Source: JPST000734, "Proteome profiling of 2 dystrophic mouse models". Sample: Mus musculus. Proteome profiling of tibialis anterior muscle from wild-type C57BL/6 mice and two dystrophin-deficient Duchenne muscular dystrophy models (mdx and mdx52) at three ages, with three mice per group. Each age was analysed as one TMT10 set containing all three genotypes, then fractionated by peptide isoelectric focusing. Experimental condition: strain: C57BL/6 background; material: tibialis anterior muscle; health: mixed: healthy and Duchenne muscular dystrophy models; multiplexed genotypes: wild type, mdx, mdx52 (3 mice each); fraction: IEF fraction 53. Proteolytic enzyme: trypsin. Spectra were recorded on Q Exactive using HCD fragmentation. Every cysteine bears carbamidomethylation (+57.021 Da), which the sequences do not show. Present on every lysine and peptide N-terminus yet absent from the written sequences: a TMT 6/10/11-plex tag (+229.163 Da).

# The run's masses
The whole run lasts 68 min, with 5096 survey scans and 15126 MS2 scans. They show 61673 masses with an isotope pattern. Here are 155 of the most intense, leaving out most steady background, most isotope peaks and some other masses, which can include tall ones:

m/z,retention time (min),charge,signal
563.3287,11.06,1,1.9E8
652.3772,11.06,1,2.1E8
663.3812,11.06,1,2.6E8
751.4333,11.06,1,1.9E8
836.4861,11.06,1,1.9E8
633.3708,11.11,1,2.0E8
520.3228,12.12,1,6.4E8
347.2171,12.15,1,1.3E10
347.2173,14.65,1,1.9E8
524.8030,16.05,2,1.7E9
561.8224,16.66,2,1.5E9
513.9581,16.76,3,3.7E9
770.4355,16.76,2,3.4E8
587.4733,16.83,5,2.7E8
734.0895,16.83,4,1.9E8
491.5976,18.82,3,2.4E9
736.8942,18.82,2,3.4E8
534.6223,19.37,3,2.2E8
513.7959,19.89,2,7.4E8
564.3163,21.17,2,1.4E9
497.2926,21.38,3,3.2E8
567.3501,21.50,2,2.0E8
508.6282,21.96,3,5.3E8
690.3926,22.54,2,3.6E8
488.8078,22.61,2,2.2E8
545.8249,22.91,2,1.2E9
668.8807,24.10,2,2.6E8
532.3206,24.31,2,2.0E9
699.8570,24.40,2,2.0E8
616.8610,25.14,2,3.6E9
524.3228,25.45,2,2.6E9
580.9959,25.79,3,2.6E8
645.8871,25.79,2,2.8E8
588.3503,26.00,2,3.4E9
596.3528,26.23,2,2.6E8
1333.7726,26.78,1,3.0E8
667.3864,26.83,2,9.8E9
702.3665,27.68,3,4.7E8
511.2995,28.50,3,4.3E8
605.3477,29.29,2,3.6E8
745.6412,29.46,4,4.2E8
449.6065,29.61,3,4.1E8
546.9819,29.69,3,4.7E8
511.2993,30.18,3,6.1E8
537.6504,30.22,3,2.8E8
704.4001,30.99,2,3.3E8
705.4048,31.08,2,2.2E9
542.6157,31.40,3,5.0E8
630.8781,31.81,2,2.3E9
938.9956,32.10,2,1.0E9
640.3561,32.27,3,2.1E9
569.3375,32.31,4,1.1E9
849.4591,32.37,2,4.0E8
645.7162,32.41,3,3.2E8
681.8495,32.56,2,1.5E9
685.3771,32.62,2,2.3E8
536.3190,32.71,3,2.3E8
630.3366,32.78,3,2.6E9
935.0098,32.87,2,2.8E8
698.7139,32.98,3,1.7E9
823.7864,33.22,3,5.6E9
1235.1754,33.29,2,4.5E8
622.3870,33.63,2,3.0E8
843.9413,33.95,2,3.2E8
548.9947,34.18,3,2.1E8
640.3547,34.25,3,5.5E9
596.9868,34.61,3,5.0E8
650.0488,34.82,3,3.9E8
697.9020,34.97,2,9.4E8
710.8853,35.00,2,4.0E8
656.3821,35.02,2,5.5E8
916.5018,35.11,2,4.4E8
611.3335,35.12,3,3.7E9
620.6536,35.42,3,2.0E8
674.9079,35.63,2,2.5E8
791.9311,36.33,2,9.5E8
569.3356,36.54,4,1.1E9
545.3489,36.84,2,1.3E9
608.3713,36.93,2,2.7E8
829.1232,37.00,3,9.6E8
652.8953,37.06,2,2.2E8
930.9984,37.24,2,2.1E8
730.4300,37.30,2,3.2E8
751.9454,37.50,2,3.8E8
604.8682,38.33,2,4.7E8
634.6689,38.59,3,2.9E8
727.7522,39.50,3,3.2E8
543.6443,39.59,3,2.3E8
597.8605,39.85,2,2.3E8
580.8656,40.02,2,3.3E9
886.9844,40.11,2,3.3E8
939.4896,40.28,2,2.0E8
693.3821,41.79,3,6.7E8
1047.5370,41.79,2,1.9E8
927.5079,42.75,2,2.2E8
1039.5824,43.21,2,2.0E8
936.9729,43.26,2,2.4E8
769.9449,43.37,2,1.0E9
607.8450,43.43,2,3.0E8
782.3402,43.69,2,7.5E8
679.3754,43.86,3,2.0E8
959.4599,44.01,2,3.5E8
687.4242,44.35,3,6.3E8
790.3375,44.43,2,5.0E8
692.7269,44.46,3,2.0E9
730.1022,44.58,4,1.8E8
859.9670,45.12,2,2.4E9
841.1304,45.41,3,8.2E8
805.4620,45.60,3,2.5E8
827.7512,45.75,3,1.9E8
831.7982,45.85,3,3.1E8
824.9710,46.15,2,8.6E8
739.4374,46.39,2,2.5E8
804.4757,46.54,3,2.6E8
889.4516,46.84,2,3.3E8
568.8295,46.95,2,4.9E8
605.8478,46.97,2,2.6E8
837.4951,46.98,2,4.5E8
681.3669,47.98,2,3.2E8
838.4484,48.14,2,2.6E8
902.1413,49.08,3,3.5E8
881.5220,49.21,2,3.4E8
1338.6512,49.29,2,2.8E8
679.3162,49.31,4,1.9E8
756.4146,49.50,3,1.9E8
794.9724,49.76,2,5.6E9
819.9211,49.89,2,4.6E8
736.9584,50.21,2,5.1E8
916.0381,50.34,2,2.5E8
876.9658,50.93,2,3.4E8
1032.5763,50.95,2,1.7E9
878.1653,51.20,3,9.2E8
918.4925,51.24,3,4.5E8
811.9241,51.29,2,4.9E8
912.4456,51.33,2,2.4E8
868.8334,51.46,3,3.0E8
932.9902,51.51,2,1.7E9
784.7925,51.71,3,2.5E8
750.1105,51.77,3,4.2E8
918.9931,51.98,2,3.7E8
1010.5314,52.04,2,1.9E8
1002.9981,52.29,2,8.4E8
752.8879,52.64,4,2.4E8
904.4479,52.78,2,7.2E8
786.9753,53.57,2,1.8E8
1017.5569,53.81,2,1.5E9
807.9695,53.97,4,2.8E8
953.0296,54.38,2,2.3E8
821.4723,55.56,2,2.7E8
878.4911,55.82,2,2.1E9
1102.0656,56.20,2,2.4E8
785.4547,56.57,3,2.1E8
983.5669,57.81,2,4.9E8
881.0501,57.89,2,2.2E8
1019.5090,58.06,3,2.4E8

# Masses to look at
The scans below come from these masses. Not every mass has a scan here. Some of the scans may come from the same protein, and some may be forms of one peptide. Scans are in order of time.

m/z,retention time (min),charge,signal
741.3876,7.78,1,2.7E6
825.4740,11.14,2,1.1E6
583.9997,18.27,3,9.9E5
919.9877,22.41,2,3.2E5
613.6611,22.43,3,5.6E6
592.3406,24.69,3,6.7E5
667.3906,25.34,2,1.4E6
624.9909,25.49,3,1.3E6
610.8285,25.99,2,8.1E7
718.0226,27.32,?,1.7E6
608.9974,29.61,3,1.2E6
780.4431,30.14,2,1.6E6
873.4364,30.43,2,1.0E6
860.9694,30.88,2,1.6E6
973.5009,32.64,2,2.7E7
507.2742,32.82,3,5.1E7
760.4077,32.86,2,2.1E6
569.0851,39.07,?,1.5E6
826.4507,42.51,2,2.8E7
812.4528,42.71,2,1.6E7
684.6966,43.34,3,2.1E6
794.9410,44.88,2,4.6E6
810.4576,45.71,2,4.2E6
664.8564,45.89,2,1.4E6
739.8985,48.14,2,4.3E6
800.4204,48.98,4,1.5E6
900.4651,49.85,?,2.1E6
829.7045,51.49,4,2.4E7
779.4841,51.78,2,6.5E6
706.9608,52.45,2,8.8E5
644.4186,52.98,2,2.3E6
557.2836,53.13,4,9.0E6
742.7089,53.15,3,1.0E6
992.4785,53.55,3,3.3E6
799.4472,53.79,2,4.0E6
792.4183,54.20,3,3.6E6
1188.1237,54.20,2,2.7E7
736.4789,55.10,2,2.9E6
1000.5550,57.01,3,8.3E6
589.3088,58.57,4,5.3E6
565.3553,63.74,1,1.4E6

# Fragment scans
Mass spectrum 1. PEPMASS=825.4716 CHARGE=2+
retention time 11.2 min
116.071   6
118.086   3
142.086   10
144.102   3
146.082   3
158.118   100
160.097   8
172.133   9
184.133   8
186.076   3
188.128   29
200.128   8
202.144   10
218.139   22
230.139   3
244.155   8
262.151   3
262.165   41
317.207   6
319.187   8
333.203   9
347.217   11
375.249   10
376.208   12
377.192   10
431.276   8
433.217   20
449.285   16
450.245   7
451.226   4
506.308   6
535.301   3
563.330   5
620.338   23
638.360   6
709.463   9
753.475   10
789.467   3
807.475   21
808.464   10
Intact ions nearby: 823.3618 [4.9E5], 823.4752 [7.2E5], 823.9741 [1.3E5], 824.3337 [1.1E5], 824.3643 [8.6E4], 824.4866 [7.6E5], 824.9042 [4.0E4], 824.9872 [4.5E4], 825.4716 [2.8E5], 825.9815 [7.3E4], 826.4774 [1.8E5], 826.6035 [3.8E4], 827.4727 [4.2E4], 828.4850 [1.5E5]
Ion assignments: no ion series assigned
Rank 1: no peptide assigned

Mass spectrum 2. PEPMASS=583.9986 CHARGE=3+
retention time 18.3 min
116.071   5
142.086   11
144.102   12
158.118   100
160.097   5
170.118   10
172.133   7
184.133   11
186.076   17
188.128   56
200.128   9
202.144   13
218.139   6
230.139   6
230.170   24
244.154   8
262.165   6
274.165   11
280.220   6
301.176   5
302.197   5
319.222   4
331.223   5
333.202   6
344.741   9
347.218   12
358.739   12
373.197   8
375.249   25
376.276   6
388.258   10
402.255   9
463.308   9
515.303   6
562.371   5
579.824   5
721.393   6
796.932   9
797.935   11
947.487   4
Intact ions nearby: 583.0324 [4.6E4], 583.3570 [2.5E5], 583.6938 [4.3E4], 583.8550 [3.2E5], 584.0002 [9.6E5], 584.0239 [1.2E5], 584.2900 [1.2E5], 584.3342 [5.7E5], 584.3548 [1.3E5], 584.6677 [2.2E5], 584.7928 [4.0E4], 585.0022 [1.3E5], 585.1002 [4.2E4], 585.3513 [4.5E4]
Ion assignments: {"whole tag": 230.17, "b2++": 358.74, "b3++": 402.26, "y2": 463.31, "y1": 376.28, "y4": 721.39, "b5++": 515.30, "b6++": 579.82, "y6": 947.49}
Rank 1: KESPEEESK
Probability correct: 90%
Also possible: none in contention

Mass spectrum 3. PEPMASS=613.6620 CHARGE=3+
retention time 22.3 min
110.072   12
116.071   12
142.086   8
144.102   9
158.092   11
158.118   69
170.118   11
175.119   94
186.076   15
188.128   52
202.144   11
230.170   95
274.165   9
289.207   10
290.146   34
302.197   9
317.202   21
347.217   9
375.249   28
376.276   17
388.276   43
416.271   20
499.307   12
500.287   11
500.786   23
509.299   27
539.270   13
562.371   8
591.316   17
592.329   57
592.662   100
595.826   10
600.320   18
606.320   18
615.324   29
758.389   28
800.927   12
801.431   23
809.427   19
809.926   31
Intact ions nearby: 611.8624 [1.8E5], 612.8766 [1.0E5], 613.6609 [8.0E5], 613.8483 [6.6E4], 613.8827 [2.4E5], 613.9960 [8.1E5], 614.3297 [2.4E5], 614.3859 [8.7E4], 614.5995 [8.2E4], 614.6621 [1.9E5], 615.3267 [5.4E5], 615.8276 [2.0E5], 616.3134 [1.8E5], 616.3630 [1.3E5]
Ion assignments: {"parent-CH4SO+++ M+1": 592.66, "whole tag": 230.17, "y1": 175.12, "parent-CH4SO+++": 592.33, "a2": 388.28, "y2": 290.15, "b6-CH4SO": 758.39, "y6++": 509.30, "y6-NH3++": 500.79, "b1": 317.20, "b2": 416.27, "b3-CH4SO": 499.31, "y1-NH3": 158.09, "a1": 289.21}
Rank 1: SVM[+15.9949]SGDQLKEDR
Probability correct: 90%
Also possible: none in contention

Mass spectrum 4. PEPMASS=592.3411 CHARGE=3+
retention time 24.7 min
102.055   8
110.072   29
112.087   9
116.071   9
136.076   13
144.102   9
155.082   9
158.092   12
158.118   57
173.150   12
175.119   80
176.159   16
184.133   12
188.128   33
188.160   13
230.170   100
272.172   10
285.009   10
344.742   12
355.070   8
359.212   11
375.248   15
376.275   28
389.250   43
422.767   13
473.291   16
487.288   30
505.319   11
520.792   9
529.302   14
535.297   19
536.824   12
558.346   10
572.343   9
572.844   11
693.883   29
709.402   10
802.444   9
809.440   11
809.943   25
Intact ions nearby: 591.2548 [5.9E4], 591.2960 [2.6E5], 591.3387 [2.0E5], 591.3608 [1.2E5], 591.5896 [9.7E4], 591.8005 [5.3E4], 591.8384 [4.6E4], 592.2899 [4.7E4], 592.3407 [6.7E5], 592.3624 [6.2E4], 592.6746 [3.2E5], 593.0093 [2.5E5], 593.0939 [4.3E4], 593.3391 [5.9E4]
Ion assignments: {"whole tag": 230.17, "y1": 175.12, "y3": 389.25, "b4++": 487.29, "b8++": 693.88, "b3++": 422.77, "b5++": 536.82, "y1-NH3": 158.09, "b6++ M+1": 572.84, "b1": 359.21, "b6++": 572.34, "Imm-R-NH3": 112.09, "y7": 802.44, "Imm-E": 102.06}
Rank 1: EKQEVAQDTLR
Probability correct: 99%
Also possible: none in contention

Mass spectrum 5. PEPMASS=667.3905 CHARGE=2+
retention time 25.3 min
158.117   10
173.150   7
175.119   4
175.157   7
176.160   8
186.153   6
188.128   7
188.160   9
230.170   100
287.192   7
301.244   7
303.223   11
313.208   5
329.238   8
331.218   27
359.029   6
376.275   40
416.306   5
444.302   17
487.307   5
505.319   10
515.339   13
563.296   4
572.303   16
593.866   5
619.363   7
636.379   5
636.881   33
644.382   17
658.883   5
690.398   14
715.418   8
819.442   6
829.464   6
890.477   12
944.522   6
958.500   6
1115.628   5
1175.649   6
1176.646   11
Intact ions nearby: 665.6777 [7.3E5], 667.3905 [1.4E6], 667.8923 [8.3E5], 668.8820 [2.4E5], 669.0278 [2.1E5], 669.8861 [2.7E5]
Ion assignments: {"whole tag": 230.17, "y1": 376.28, "b1": 331.22, "b2": 444.30, "b4": 644.38, "y4": 690.40, "b3": 515.34, "y6": 890.48, "a1": 303.22, "y2": 505.32, "b5": 715.42, "y3": 619.36, "b6": 829.46, "y5": 819.44, "b7": 958.50, "a2": 416.31, "y2-H2O": 487.31}
Rank 1: TIAEANEK
Probability correct: 99%
Also possible: none in contention

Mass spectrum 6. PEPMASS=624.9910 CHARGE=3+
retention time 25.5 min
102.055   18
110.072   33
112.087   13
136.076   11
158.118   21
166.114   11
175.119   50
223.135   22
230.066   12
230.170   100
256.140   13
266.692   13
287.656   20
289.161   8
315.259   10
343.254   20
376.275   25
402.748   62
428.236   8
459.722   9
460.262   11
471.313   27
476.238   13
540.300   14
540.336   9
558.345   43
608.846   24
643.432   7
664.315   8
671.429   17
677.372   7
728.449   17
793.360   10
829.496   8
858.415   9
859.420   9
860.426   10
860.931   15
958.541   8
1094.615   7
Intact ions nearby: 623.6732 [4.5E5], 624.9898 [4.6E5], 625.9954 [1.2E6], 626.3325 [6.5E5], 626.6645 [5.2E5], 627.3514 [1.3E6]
Ion assignments: {"whole tag": 230.17, "y1": 175.12, "Imm-E": 102.06, "y7++": 540.30, "y2++": 266.69, "Imm-R-NH3": 112.09, "b2": 476.24, "Imm-Y": 136.08, "b5": 793.36, "b4": 664.32}
Rank 1: MDSTEPAYSEKR at M+1
Probability correct: 65%
Also possible: none in contention

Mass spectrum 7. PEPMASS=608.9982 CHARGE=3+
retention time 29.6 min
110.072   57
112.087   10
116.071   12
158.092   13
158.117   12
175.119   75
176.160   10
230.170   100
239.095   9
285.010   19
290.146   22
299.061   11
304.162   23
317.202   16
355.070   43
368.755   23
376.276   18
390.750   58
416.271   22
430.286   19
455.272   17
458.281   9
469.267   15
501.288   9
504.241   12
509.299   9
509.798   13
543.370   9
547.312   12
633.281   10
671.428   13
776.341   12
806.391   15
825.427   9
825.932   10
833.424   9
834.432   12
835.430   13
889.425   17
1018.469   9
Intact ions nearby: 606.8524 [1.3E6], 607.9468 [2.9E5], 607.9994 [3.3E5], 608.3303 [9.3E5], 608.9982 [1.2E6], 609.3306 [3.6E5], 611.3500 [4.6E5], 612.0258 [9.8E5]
Ion assignments: {"whole tag": 230.17, "y1": 175.12, "y2": 290.15, "b2": 416.27, "b1": 317.20, "b6": 806.39, "y1-NH3": 158.09, "y6++ M+1": 509.80, "b3": 547.31, "Imm-R-NH3": 112.09, "y6++": 509.30}
Rank 1: SVMSGDQLKEDR at M+2
Probability correct: 99%
Also possible: none in contention

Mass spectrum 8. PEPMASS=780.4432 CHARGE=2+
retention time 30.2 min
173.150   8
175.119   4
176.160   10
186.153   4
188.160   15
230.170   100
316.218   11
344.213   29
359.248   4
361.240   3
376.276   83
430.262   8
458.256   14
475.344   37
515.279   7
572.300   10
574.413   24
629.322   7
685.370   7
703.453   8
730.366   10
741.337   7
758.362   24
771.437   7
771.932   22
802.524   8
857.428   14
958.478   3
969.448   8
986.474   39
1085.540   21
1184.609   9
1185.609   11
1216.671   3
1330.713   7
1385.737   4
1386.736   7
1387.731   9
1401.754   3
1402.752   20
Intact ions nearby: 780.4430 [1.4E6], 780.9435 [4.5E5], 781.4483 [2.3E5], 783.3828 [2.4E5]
Ion assignments: {"whole tag": 230.17, "y1": 376.28, "b8": 986.47, "y2": 475.34, "b1": 344.21, "b6": 758.36, "y3": 574.41, "parent-NH3++": 771.93, "b9": 1085.54, "b2": 458.26, "b7": 857.43, "b10 M+1": 1185.61, "a1": 316.22, "a6": 730.37, "b4": 572.30, "b10": 1184.61, "y4": 703.45, "y5": 802.52, "b8-NH3": 969.45, "a2": 430.26, "b3": 515.28, "b6-NH3": 741.34, "parent-H2O++": 771.44, "b5": 629.32, "y1-NH3": 359.25, "y10": 1216.67, "a8": 958.48}
Rank 1: NNGGGEVEVVK
Probability correct: 99%
Also possible: none in contention

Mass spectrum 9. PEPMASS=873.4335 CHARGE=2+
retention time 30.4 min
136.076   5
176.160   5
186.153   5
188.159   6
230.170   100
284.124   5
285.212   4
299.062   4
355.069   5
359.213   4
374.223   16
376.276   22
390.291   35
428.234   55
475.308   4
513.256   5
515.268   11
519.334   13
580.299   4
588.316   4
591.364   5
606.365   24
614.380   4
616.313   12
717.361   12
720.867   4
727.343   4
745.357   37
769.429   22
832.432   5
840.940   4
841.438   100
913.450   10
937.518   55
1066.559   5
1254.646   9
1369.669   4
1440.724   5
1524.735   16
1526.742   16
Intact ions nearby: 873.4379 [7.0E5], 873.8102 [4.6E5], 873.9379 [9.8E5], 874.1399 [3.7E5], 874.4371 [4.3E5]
Ion assignments: {"parent-CH4SO++": 841.44, "whole tag": 230.17, "y6": 937.52, "b2-CH4SO": 428.23, "b5-CH4SO": 745.36, "y3": 606.37, "y1": 376.28, "y4": 769.43, "y2": 519.33, "b4-CH4SO": 616.31, "b3-CH4SO": 515.27, "b7-CH4SO": 913.45, "y9": 1254.65, "y7": 1066.56, "Imm-Y": 136.08, "y10": 1369.67}
Rank 1: M[+15.9949]DSTEPAYSE[+14.0157]K
Probability correct: 90%
Also possible: none in contention

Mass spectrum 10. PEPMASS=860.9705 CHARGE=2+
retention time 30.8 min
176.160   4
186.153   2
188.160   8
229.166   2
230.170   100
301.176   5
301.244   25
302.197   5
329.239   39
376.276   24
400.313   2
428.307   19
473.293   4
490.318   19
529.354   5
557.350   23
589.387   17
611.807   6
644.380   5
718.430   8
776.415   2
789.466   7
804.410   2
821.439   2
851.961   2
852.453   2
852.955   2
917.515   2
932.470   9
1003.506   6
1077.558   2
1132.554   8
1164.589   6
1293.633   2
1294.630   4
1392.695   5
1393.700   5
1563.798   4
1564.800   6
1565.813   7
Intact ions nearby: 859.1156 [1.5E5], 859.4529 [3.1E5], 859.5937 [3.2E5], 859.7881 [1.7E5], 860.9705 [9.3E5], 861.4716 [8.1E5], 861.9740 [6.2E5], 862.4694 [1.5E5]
Ion assignments: {"whole tag": 230.17, "b1": 329.24, "a1": 301.24, "y1": 376.28, "b3": 557.35, "y2": 490.32, "b2": 428.31, "y3": 589.39, "b6": 932.47, "y4": 718.43, "b8": 1132.55, "y5": 789.47, "b7": 1003.51, "y8": 1164.59, "y10 M+1": 1393.70, "b4": 644.38, "y10": 1392.70, "a3": 529.35, "y2-NH3": 473.29, "b5": 804.41, "a5": 776.42, "a2": 400.31, "parent-NH3++ M+1": 852.96, "y7": 1077.56, "parent-H2O++": 851.96, "y9": 1293.63, "parent-NH3++": 852.45}
Rank 1: VVESCQAEVNK
Probability correct: 99%
Also possible: none in contention

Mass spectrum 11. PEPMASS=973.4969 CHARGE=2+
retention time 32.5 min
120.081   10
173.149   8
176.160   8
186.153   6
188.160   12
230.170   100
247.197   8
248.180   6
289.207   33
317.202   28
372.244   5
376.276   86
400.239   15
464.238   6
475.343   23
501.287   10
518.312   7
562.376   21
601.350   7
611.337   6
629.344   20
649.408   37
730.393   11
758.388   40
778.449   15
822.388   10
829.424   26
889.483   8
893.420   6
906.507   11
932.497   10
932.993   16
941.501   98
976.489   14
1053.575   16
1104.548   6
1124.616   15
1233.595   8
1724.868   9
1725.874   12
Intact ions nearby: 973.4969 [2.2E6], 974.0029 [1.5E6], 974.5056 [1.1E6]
Ion assignments: {"whole tag": 230.17, "parent-CH4SO++": 941.50, "y1": 376.28, "b5-CH4SO": 758.39, "y4": 649.41, "a1": 289.21, "b1": 317.20, "b6-CH4SO": 829.42, "y2": 475.34, "y3": 562.38, "b4-CH4SO": 629.34, "y7": 1053.58, "y8": 1124.62, "y5": 778.45, "b2-CH4SO": 400.24, "b7-CH4SO": 976.49, "y6": 906.51, "Imm-F": 120.08, "b5": 822.39, "b3-CH4SO": 501.29, "b9-CH4SO": 1233.60, "y6-NH3": 889.48, "b8-CH4SO": 1104.55, "b6": 893.42, "b2": 464.24}
Rank 1: SM[+15.9949]TQEAFQESSVK
Probability correct: 99%
Also possible: none in contention

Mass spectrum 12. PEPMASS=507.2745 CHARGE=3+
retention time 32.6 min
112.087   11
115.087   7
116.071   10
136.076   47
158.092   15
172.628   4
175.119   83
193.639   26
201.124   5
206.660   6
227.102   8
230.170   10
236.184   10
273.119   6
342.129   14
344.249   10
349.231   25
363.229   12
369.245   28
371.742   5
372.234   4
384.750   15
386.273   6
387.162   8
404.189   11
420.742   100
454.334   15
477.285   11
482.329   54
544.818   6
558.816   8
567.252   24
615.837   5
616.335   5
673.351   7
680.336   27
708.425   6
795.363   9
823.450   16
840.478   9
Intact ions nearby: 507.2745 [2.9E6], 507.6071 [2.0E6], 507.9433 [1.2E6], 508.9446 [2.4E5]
Ion assignments: {"b5++": 420.74, "y1": 175.12, "b2-NH3": 482.33, "Imm-Y": 136.08, "y5": 680.34, "b1++": 193.64, "y4": 567.25, "b5-NH3": 823.45, "y1-NH3": 158.09, "internal PED": 342.13, "b4++": 363.23, "y3": 404.19, "Imm-R-NH3": 112.09, "b6++": 477.29, "whole tag": 230.17, "y6": 795.36, "b5": 840.48, "y3-NH3": 387.16, "b7++": 558.82, "internal PE": 227.10, "b9++": 673.35, "b1": 386.27, "y2-NH3": 273.12, "b4-NH3": 708.43, "b8++ M+1": 616.34, "b8++": 615.84}
Rank 1: RLPEDLYNDR
Probability correct: 99%
Also possible: none in contention

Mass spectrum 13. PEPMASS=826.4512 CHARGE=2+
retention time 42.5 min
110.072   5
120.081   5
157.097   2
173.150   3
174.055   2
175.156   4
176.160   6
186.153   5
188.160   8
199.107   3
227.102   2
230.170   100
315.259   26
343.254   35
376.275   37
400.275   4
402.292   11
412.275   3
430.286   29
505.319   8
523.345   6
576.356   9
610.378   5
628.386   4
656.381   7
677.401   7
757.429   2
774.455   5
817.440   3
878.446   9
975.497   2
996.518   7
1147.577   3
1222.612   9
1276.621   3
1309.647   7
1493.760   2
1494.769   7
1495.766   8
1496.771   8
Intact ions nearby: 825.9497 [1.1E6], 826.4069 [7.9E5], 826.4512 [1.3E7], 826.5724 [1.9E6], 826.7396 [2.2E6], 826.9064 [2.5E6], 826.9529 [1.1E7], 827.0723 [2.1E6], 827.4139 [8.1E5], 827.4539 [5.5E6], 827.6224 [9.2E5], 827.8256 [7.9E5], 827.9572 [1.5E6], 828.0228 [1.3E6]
Ion assignments: {"whole tag": 230.17, "y1": 376.28, "b1": 343.25, "b2": 430.29, "a1": 315.26, "a2": 402.29, "y5-NH3": 878.45, "y3": 576.36, "y8": 1222.61, "y2": 505.32, "y4": 677.40, "y6": 996.52, "b4": 656.38, "y9": 1309.65, "a4": 628.39, "b2-H2O": 412.28, "internal PE-CO": 199.11, "b8": 1147.58, "parent-H2O++": 817.44, "b9": 1276.62, "internal PE": 227.10, "b6": 975.50, "b5": 757.43}
Rank 1: LSPETW[+31.9898]TAEK
Probability correct: 90%
Also possible: none in contention

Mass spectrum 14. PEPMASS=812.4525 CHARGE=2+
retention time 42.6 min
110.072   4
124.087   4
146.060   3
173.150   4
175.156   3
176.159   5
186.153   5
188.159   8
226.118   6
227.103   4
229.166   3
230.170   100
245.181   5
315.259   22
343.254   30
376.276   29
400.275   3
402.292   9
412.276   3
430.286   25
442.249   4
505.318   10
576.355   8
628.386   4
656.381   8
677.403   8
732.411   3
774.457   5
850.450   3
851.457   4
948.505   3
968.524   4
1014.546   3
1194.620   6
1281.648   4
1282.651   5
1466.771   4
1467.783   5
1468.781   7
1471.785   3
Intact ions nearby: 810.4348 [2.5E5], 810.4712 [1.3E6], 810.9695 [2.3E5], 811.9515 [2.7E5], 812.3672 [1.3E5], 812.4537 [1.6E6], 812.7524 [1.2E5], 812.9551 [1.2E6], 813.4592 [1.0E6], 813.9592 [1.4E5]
Compared with scan 13, this peptide measures about 28.00 Da lighter. Recurring here: scan 13's b1, b2, b4, y1, y2, y3 and y4. Shifted by that mass: that scan's y6 to 968.52, y8 to 1194.62, y9 to 1281.65.
Ion assignments: {"whole tag": 230.17, "b1": 343.25, "y1": 376.28, "b2": 430.29, "a1": 315.26, "y2": 505.32, "a2": 402.29, "y3": 576.36, "y4": 677.40, "b4": 656.38, "y8": 1194.62, "y9 M+1": 1282.65, "y9": 1281.65, "a4": 628.39, "y6": 968.52, "internal PE": 227.10, "b2-H2O": 412.28, "y5-NH3": 850.45}
Rank 1: LSPETW[+3.9949]TAEK
Probability correct: 90%
Also possible: none in contention

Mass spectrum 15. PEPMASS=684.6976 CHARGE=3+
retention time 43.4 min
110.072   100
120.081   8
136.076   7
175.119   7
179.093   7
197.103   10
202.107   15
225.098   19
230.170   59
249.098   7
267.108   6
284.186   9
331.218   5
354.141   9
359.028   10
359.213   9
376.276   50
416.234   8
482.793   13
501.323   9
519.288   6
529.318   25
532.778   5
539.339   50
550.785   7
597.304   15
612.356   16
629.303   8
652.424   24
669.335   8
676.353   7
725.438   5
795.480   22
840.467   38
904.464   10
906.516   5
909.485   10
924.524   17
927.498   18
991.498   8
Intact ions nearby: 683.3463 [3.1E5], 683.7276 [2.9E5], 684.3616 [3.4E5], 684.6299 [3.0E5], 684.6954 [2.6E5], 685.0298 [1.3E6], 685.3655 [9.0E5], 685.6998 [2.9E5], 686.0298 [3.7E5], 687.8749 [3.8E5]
Ion assignments: {"Imm-H": 110.07, "whole tag": 230.17, "y1": 376.28, "y2": 539.34, "b6-CH4SO": 840.47, "b3": 529.32, "y3": 652.42, "y4": 795.48, "internal SH": 225.10, "b7-CH4SO": 927.50, "y5": 924.52, "b4-CH4SO": 612.36, "internal SH-CO": 197.10, "b6": 904.46, "b1": 359.21, "a3": 501.32, "internal SHE": 354.14, "b7": 991.50, "b9++": 629.30, "b2": 416.23, "internal HE-H2O": 249.10, "Imm-Y": 136.08, "b4": 676.35, "internal HE": 267.11, "a1": 331.22, "y5-H2O": 906.52, "b5-CH4SO": 725.44}
Rank 1: EGLM[+15.9949]LDSHEE[+14.0157]LYK
Probability correct: 90%
Also possible: none in contention

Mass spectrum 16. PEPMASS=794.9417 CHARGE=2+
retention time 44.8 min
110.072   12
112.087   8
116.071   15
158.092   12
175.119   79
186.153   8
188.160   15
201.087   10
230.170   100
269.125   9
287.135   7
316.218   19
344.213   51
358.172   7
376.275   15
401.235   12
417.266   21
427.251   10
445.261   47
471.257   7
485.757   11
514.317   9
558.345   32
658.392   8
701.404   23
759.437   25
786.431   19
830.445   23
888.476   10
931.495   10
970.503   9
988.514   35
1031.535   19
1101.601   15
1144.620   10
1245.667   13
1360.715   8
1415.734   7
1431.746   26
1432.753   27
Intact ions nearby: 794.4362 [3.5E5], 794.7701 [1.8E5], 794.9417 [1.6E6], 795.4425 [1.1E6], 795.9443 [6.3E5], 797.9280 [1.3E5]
Ion assignments: {"whole tag": 230.17, "y1": 175.12, "b1": 344.21, "b2": 445.26, "b7": 988.51, "b3": 558.35, "y7": 759.44, "b5": 830.45, "b4": 701.40, "a2": 417.27, "parent-NH3++": 786.43, "y9": 1031.54, "a1": 316.22, "b8": 1101.60, "y11": 1245.67, "y1-NH3": 158.09, "y10": 1144.62, "b6": 931.50, "internal AE": 201.09, "b2-H2O": 427.25, "y8": 888.48, "b7-H2O": 970.50, "y6": 658.39, "Imm-R-NH3": 112.09, "y4-NH3": 471.26, "y3-NH3": 358.17, "y2-NH3": 287.14}
Rank 1: NTIE[+14.0157]ETGILAER
Probability correct: 90%
Also possible: none in contention

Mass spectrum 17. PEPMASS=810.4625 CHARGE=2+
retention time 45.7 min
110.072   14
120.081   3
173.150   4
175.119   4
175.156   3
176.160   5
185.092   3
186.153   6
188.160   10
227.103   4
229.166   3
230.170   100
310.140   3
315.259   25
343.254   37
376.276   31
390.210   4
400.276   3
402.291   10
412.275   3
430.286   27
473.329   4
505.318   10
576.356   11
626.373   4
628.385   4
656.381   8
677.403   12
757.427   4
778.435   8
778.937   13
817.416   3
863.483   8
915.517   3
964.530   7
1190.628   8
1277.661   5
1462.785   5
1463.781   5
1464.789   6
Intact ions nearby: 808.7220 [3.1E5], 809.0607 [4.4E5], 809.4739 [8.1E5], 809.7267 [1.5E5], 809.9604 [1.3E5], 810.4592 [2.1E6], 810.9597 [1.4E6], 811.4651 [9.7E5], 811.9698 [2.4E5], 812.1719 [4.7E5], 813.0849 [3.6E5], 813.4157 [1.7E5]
Against scan 14, the neutral mass is about 3.98 Da lighter. Recurring here: scan 14's b1, b2, b4, y1, y2, y3 and y4. Shifted by that mass: that scan's y6 to 964.53, y8 to 1190.63, y9 to 1277.66.
Ion assignments: {"whole tag": 230.17, "b1": 343.25, "y1": 376.28, "b2": 430.29, "a1": 315.26, "y4": 677.40, "y3": 576.36, "y2": 505.32, "a2": 402.29, "y8": 1190.63, "b4": 656.38, "y5": 863.48, "y6": 964.53, "y9": 1277.66, "internal PE": 227.10, "a4": 628.39, "b5": 757.43, "b2-H2O": 412.28, "internal SP": 185.09}
Rank 1: LSPETWTAEK
Probability correct: 90%
Also possible: none in contention

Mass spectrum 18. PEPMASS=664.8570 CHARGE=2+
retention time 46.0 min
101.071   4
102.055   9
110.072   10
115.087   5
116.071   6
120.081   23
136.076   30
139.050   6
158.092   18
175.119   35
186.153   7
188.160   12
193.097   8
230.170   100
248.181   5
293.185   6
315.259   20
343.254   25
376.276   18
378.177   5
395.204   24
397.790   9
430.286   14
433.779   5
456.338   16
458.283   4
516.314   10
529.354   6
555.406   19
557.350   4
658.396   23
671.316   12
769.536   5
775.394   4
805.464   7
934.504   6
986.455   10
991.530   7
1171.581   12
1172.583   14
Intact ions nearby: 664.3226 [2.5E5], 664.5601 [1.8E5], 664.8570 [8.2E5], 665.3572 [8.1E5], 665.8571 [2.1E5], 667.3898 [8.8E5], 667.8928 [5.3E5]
Ion assignments: {"whole tag": 230.17, "y1": 175.12, "Imm-Y": 136.08, "b1": 343.25, "y3": 395.20, "Imm-F": 120.08, "b4": 658.40, "a1": 315.26, "y1-NH3": 158.09, "b2": 430.29, "y5": 671.32, "y8": 986.46, "Imm-E": 102.06, "b5": 805.46, "b7": 991.53, "b3": 529.35, "b6": 934.50, "y3-NH3": 378.18}
Rank 1: ISVEFEGYR
Probability correct: 99%
Also possible: none in contention

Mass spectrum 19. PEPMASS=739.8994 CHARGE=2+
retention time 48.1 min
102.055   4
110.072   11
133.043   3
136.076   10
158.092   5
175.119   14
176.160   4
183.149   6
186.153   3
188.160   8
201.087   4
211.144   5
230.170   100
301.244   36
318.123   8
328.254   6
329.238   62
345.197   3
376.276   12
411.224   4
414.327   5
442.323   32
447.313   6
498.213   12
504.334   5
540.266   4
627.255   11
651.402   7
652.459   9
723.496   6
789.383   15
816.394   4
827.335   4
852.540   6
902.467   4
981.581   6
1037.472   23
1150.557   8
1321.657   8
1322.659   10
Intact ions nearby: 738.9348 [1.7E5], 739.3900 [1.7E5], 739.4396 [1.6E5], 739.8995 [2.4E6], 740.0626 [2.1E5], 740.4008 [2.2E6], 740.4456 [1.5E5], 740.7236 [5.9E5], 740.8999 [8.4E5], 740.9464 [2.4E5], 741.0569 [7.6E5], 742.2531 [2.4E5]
Ion assignments: {"whole tag": 230.17, "b1": 329.24, "a1": 301.24, "b2": 442.32, "y8": 1037.47, "y1": 175.12, "y3": 498.21, "y4": 627.26, "Imm-Y": 136.08, "b4": 652.46, "y9": 1150.56, "y2-NH3": 318.12, "internal LP-CO": 183.15, "b7": 981.58, "b6": 852.54, "b5": 723.50, "a2": 414.33, "y1-NH3": 158.09, "internal LP": 211.14, "Imm-E": 102.06, "internal AE": 201.09, "internal PLAE": 411.22, "y6": 827.34, "internal PLAEE": 540.27, "Imm-C(cam)": 133.04}
Rank 1: VLPLAEEYCR
Probability correct: 99%
Also possible: none in contention

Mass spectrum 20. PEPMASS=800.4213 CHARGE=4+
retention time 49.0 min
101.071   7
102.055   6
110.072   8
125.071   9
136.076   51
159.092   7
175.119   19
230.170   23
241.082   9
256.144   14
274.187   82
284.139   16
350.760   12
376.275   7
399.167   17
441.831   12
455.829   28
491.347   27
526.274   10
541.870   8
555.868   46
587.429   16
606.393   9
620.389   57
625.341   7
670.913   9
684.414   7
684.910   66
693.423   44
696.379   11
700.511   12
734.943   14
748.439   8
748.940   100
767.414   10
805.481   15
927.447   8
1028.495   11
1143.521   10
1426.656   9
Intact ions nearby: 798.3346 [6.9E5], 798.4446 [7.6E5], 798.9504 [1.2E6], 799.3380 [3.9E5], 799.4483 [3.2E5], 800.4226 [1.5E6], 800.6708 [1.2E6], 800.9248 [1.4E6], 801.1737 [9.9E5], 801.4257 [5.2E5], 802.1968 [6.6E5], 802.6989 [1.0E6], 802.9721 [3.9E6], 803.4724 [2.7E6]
Ion assignments: {"b9++": 748.94, "y2": 274.19, "b8++": 684.91, "b7++": 620.39, "Imm-Y": 136.08, "b6++": 555.87, "b4++": 455.83, "b5++": 491.35, "whole tag": 230.17, "y1": 175.12, "internal PWD": 399.17, "internal PW": 284.14, "b1": 587.43, "b10++": 805.48, "internal PW-CO": 256.14, "b2++": 350.76, "b2": 700.51, "y6": 696.38, "y9": 1028.50, "y4": 526.27, "y10": 1143.52, "y7": 767.41, "y12": 1426.66, "y8": 927.45, "Imm-H": 110.07, "Imm-W": 159.09, "Imm-Q": 101.07, "y5": 625.34, "Imm-E": 102.06}
Rank 1: KLPIAEEEQIYPWDTCAAVHDVR
Probability correct: 99%
Also possible: none in contention

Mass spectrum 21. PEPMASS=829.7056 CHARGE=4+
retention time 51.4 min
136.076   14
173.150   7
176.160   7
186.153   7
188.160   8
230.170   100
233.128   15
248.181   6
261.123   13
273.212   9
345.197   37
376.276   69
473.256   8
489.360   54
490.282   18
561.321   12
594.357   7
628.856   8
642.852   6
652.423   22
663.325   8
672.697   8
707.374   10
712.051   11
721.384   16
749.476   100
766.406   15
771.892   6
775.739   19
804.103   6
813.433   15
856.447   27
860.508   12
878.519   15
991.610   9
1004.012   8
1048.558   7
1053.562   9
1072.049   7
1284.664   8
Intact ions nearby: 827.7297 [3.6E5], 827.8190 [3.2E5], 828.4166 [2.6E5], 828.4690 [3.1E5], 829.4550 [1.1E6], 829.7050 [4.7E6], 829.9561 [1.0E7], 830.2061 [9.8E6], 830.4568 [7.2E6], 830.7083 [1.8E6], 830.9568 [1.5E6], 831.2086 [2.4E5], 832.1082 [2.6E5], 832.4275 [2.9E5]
Ion assignments: {"whole tag": 230.17, "y4": 749.48, "y1": 376.28, "y2": 489.36, "b1": 345.20, "b14+++": 856.45, "y3": 652.42, "b12+++": 775.74, "b11+++": 721.38, "internal PY-CO": 233.13, "b13+++": 813.43, "y5": 878.52, "Imm-Y": 136.08, "internal PY": 261.12, "y5-H2O": 860.51, "b5++": 561.32, "b7++": 707.37, "y6": 991.61, "b2": 473.26, "b3": 663.33, "b6++": 642.85, "b8++": 771.89}
Rank 1: DQW[+3.9949]TKYEEDKFYLEPYLK
Probability correct: 90%
Also possible: none in contention

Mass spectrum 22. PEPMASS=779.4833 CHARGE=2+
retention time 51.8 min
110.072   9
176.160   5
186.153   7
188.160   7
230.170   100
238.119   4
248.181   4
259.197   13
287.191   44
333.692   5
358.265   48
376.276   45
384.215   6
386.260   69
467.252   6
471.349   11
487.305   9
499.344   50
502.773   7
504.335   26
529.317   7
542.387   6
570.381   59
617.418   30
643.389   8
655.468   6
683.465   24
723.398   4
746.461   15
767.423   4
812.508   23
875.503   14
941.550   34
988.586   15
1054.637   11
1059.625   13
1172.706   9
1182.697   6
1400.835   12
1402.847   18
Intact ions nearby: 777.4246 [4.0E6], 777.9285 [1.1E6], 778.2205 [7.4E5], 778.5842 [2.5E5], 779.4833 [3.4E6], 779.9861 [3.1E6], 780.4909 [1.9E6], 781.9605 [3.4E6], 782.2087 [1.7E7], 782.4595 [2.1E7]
Ion assignments: {"whole tag": 230.17, "b2": 386.26, "b4": 570.38, "b3": 499.34, "a2": 358.27, "y1": 376.28, "b1": 287.19, "b7": 941.55, "y3": 617.42, "y2": 504.34, "b5": 683.47, "b6": 812.51, "y6": 988.59, "y4": 746.46, "y5": 875.50, "y7": 1059.63, "a1": 259.20, "a3": 471.35, "b8": 1054.64, "y8": 1172.71, "y2-NH3": 487.31, "a4": 542.39, "b9": 1182.70, "a5": 655.47}
Rank 1: GVLALEELQK
Probability correct: 99%
Also possible: none in contention

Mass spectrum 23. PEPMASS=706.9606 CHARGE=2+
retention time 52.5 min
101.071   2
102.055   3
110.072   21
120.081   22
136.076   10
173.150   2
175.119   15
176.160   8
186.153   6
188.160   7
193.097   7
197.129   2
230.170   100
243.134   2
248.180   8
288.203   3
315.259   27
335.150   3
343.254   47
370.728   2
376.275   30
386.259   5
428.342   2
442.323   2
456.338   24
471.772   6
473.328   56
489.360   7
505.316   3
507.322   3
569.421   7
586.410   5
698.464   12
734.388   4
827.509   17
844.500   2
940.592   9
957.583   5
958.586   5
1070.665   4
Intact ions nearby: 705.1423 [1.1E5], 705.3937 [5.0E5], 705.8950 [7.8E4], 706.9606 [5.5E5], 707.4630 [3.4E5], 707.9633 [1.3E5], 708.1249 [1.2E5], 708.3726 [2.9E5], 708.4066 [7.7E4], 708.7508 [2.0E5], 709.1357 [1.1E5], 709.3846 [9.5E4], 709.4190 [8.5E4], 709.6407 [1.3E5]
Ion assignments: {"whole tag": 230.17, "y2": 473.33, "b1": 343.25, "y1": 376.28, "a1": 315.26, "b2": 456.34, "b5": 827.51, "b4": 698.46, "b6": 940.59, "b3": 569.42, "y3": 586.41, "y6 M+1": 958.59, "y6": 957.58, "y7": 1070.67, "Imm-E": 102.06, "a2": 428.34, "y5": 844.50, "internal IE": 243.13}
Rank 1: IIIEELPK
Probability correct: 99%
Also possible: none in contention

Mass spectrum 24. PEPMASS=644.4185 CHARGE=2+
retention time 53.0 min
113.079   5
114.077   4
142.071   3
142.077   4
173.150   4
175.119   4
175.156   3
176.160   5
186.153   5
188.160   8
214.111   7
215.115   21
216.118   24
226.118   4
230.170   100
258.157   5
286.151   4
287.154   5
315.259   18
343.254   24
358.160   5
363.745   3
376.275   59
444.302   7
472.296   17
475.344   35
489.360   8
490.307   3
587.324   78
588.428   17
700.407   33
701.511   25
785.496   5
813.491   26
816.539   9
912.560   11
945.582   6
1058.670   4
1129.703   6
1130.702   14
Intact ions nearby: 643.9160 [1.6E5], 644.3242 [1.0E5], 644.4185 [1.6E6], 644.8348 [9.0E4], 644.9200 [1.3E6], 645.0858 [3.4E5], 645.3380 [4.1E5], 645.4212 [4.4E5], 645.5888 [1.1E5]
Ion assignments: {"whole tag": 230.17, "b3": 587.32, "y1": 376.28, "y2": 475.34, "b4": 700.41, "b5": 813.49, "y4": 701.51, "b1": 343.25, "a1": 315.26, "y3": 588.43, "b2": 472.30, "b6": 912.56, "y5": 816.54, "a2": 444.30, "y6": 945.58, "internal EDL": 358.16, "a5": 785.50}
Rank 1: LEDLIVK
Probability correct: 99%
Also possible: none in contention

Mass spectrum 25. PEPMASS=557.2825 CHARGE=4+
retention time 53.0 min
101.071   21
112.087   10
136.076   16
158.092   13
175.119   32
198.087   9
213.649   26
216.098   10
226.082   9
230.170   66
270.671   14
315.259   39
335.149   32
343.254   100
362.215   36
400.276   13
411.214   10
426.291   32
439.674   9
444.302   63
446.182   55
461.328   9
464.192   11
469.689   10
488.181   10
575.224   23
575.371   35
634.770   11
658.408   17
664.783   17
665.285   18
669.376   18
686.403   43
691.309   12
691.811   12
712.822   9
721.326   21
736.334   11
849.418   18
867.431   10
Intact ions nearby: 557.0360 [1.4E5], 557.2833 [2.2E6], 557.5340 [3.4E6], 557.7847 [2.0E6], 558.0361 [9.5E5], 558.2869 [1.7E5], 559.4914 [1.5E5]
Ion assignments: {"b1": 343.25, "whole tag": 230.17, "b2": 444.30, "y3-H2O": 446.18, "b4": 686.40, "a1": 315.26, "y2": 335.15, "b2-H2O": 426.29, "y1": 175.12, "y11++": 721.33, "Imm-Q": 101.07, "b4-NH3": 669.38, "y10++ M+1": 665.29, "y10++": 664.78, "a4": 658.41, "Imm-Y": 136.08, "y1-NH3": 158.09, "y3": 464.19, "y7++": 469.69, "Imm-R-NH3": 112.09, "internal TN": 216.10, "internal TN-H2O": 198.09}
Rank 1: ITNQVIYLNPPIEECR plus a calcium ion in place of two protons (+37.947 Da), site not determined
Probability correct: 90%
Also possible: none in contention

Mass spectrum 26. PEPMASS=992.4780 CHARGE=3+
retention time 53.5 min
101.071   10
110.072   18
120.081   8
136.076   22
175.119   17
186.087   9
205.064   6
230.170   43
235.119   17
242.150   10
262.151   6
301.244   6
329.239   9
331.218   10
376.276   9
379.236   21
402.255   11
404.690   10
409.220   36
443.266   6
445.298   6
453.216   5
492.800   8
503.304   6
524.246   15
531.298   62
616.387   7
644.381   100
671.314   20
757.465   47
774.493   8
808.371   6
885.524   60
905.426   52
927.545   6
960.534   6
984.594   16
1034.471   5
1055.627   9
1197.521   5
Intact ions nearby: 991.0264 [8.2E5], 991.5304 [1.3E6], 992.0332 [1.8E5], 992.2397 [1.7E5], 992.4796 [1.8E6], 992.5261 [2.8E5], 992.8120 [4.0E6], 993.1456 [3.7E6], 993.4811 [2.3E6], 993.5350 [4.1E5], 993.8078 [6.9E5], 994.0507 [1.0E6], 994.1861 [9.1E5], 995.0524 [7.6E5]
Ion assignments: {"b4": 644.38, "b3": 531.30, "b6": 885.52, "y7": 905.43, "b5": 757.47, "whole tag": 230.17, "y3": 409.22, "Imm-Y": 136.08, "y5": 671.31, "Imm-H": 110.07, "y1": 175.12, "internal PH": 235.12, "b7": 984.59, "y4": 524.25, "b2": 402.26, "b1": 331.22, "y6++": 404.69, "internal LQ": 242.15, "Imm-Q": 101.07, "internal AN": 186.09, "b8": 1055.63, "Imm-F": 120.08, "a4": 616.39, "a3": 503.30, "y2": 262.15, "y6": 808.37, "internal GM[+15.9949]": 205.06, "y7++": 453.22, "y9": 1197.52, "y8": 1034.47}
Rank 1: TAELLQVANYGM[+15.9949]GGQYEPHFDFSR
Probability correct: 99%
Also possible: none in contention

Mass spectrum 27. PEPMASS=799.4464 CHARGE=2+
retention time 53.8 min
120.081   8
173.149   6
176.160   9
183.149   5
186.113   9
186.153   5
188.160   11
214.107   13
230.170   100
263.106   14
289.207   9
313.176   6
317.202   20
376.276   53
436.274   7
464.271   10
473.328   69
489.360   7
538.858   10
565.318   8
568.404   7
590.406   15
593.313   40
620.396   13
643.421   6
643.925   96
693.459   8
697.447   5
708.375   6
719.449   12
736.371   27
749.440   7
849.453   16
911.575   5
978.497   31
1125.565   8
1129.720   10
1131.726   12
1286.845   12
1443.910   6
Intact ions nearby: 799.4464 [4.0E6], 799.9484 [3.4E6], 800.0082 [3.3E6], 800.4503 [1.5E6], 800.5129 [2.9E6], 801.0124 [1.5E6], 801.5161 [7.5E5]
Ion assignments: {"whole tag": 230.17, "y2": 473.33, "y1": 376.28, "b3": 593.31, "b6": 978.50, "b4": 736.37, "b1": 317.20, "b5": 849.45, "y3": 620.40, "b2": 464.27, "a1": 289.21, "Imm-F": 120.08, "b7": 1125.57, "a3": 565.32, "y4": 749.44, "a2": 436.27, "a4": 708.38}
Rank 1: SFEE[+14.0157]LEFPK
Probability correct: 90%
Also possible: none in contention

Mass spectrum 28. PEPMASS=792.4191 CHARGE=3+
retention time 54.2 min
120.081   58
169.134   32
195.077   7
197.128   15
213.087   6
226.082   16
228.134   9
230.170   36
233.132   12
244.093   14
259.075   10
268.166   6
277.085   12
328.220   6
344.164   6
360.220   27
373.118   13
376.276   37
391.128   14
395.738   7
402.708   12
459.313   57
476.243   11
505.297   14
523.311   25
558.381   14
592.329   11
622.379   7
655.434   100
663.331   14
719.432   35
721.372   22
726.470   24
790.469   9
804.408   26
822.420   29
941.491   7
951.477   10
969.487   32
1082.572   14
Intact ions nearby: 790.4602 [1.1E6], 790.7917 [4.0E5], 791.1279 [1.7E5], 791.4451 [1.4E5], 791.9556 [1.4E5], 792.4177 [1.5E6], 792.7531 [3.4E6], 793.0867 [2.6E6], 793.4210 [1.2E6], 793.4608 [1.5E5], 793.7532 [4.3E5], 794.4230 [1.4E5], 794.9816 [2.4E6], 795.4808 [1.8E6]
Ion assignments: {"y4-CH4SO": 655.43, "Imm-F": 120.08, "y2-CH4SO": 459.31, "y1": 376.28, "whole tag": 230.17, "y4": 719.43, "b7": 969.49, "internal PV-CO": 169.13, "b6": 822.42, "y4++": 360.22, "b6-H2O": 804.41, "y2": 523.31, "y5-CH4SO": 726.47, "b5": 721.37, "internal NE-H2O": 226.08, "internal PV": 197.13, "b3": 505.30, "internal NE": 244.09, "internal NEM[+15.9949]": 391.13, "y3-CH4SO": 558.38, "b8": 1082.57, "internal NEM[+15.9949]-H2O": 373.12, "internal EM[+15.9949]": 277.09, "b4": 592.33, "b7-H2O": 951.48, "internal EM[+15.9949]-H2O": 259.08, "y5": 790.47, "internal LN": 228.13, "y5++": 395.74, "y3": 622.38, "a7": 941.49, "internal PVM[+15.9949]": 344.16, "y4-CH4SO++": 328.22, "internal APV": 268.17}
Rank 1: AGFSETFLNEM[+15.9949]IAPVM[+15.9949]K
Probability correct: 99%
Also possible: none in contention

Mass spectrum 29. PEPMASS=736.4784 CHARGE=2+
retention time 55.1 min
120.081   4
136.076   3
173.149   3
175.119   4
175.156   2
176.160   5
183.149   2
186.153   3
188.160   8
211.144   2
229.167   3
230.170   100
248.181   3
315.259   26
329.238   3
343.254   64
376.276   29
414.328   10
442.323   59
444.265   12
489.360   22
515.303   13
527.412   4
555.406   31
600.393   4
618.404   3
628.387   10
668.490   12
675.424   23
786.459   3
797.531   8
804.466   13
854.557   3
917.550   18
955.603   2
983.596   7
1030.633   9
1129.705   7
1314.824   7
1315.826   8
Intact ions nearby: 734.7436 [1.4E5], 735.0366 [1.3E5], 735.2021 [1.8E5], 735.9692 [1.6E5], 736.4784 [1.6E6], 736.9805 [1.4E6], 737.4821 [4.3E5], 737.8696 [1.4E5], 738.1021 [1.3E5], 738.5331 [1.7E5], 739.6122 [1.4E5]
Ion assignments: {"whole tag": 230.17, "b1": 343.25, "b2": 442.32, "b3": 555.41, "y1": 376.28, "a1": 315.26, "y4": 675.42, "y2": 489.36, "y6": 917.55, "y5": 804.47, "b4": 668.49, "a2": 414.33, "y7": 1030.63, "b5": 797.53, "b7": 983.60, "y8": 1129.71, "y3-H2O": 600.39, "a3": 527.41, "b6": 854.56, "y5-H2O": 786.46, "y3": 618.40, "a7": 955.60}
Rank 1: LVILEGELK
Probability correct: 99%
Also possible: none in contention

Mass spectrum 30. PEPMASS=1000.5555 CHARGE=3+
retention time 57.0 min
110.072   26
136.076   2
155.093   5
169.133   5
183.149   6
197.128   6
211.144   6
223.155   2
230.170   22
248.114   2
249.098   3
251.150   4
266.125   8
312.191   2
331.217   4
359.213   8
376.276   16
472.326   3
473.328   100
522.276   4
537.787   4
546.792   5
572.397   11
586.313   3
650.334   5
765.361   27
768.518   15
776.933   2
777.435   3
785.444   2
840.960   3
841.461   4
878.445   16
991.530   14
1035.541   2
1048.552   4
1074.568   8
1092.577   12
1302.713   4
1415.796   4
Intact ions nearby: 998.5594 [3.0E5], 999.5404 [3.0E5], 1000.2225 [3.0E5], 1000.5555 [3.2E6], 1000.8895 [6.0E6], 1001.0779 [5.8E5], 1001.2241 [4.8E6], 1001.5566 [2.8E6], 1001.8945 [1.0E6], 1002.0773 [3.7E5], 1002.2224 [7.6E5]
Ion assignments: {"y2": 473.33, "b4": 765.36, "Imm-H": 110.07, "whole tag": 230.17, "y1": 376.28, "b5": 878.45, "y5": 768.52, "b6": 991.53, "b7": 1092.58, "y3": 572.40, "internal HQ": 266.13, "b1": 359.21, "b7-H2O": 1074.57, "internal PL-CO": 183.15, "internal PV": 197.13, "internal PL": 211.14, "internal PV-CO": 169.13, "b3": 650.33, "b9": 1302.71, "b2": 522.28, "b12++ M+1": 841.46, "internal LH": 251.15, "a1": 331.22, "b10": 1415.80, "b12++": 840.96, "b11++ M+1": 777.44, "internal LTP": 312.19, "Imm-Y": 136.08, "b11++": 776.93, "internal LH-CO": 223.16}
Rank 1: EYQDLLTPLLHQTTEGYPVVPK
Probability correct: 99%
Also possible: none in contention

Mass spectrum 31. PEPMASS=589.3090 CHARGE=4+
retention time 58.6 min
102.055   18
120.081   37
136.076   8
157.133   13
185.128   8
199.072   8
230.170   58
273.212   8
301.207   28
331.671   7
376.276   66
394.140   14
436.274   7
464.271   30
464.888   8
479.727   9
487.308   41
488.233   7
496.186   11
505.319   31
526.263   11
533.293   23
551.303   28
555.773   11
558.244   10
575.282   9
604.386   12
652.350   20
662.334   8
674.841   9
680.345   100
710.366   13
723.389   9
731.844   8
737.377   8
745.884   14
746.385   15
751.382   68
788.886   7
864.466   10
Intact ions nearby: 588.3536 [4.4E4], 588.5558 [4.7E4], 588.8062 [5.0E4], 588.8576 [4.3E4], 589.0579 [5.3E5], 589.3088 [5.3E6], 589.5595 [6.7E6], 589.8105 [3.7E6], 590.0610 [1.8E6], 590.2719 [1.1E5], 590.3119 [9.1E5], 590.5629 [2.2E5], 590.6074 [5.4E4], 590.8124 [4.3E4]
Ion assignments: no ion series assigned
Rank 1: no reliable match

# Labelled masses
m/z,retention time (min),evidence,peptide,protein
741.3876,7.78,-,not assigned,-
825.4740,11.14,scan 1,not assigned,-
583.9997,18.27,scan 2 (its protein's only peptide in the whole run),KESPEEESK,Parp14 (rests on one peptide)
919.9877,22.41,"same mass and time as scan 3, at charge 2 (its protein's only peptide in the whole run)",SVM[+15.9949]SGDQLKEDR,Gapvd1 (rests on one peptide)
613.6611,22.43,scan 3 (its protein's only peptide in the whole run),SVM[+15.9949]SGDQLKEDR,Gapvd1 (rests on one peptide)
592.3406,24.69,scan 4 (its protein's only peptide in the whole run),EKQEVAQDTLR,Tor1aip2 (rests on one peptide)
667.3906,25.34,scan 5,TIAEANEK,Lamc1
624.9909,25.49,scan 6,MDSTEPAYSEKR at M+1 (uncertain),"Eef1a2, if the peptide is right"
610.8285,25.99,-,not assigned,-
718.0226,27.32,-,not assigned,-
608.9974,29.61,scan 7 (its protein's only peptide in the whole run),SVMSGDQLKEDR at M+2,Gapvd1 (rests on one peptide)
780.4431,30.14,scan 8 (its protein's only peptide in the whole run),NNGGGEVEVVK,Nmi (rests on one peptide)
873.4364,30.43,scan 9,M[+15.9949]DSTEPAYSE[+14.0157]K,Eef1a2
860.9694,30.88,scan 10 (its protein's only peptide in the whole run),VVESCQAEVNK,Abraxas2 (rests on one peptide)
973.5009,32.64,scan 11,SM[+15.9949]TQEAFQESSVK,Sun2
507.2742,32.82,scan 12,RLPEDLYNDR,Uqcrb
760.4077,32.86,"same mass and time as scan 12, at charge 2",RLPEDLYNDR,Uqcrb
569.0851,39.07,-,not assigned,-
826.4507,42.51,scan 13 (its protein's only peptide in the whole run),LSPETW[+31.9898]TAEK,Ndufaf4 (rests on one peptide)
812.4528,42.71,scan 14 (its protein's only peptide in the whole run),LSPETW[+3.9949]TAEK,Ndufaf4 (rests on one peptide)
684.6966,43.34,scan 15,EGLM[+15.9949]LDSHEE[+14.0157]LYK,Dync1h1
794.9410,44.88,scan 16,NTIE[+14.0157]ETGILAER,Lamc1
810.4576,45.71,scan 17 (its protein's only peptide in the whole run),LSPETWTAEK,Ndufaf4 (rests on one peptide)
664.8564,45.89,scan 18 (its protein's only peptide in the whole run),ISVEFEGYR,Trmt1l (rests on one peptide)
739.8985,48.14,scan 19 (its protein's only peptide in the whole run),VLPLAEEYCR,Adprhl1 (rests on one peptide)
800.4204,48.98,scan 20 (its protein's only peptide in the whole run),KLPIAEEEQIYPWDTCAAVHDVR,Ubr3 (rests on one peptide)
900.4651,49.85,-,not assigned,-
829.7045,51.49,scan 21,DQW[+3.9949]TKYEEDKFYLEPYLK,Uqcrb
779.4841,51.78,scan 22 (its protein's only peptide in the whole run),GVLALEELQK,Clcn1 (rests on one peptide)
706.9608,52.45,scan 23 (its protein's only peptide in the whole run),IIIEELPK,Cthrc1 (rests on one peptide)
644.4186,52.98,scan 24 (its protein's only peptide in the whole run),LEDLIVK,Acat1 (rests on one peptide)
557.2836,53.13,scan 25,ITNQVIYLNPPIEECR with a calcium ion in place of two protons (+37.947 Da); the site is not settled,Dync1h1
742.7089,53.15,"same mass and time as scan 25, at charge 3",ITNQVIYLNPPIEECR + a calcium ion in place of two protons (+37.947 Da) (site open),Dync1h1
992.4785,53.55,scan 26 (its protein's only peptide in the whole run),TAELLQVANYGM[+15.9949]GGQYEPHFDFSR,P4ha2 (rests on one peptide)
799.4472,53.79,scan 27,SFEE[+14.0157]LEFPK,Phkb
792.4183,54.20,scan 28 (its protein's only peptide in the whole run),AGFSETFLNEM[+15.9949]IAPVM[+15.9949]K,Pcyox1 (rests on one peptide)
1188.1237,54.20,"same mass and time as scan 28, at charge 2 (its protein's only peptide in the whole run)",AGFSETFLNEM[+15.9949]IAPVM[+15.9949]K,Pcyox1 (rests on one peptide)
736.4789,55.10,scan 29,LVILEGELK,Tpm4
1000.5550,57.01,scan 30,EYQDLLTPLLHQTTEGYPVVPK,Phkb
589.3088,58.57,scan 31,not assigned,-
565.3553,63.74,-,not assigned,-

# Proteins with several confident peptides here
- Scans 5 and 16: 2 peptides of Laminin subunit gamma-1 (Lamc1, P02468). These scans cover residues 1120-1131 and 1395-1402 of its 1607 residues.
- Scans 12 and 21: 2 peptides of Cytochrome b-c1 complex subunit 7 (Uqcrb, Q9D855). These scans cover residues 50-59 and 79-96 of its 111 residues.
- Scans 15 and 25: 2 peptides of Cytoplasmic dynein 1 heavy chain 1 (Dync1h1, Q9JHU4). These scans cover residues 962-977 and 3038-3050 of its 4644 residues.
- Scans 27 and 30: 2 peptides of Phosphorylase b kinase regulatory subunit beta (Phkb, Q7TSH2). These scans cover residues 379-400 and 676-684 of its 1085 residues.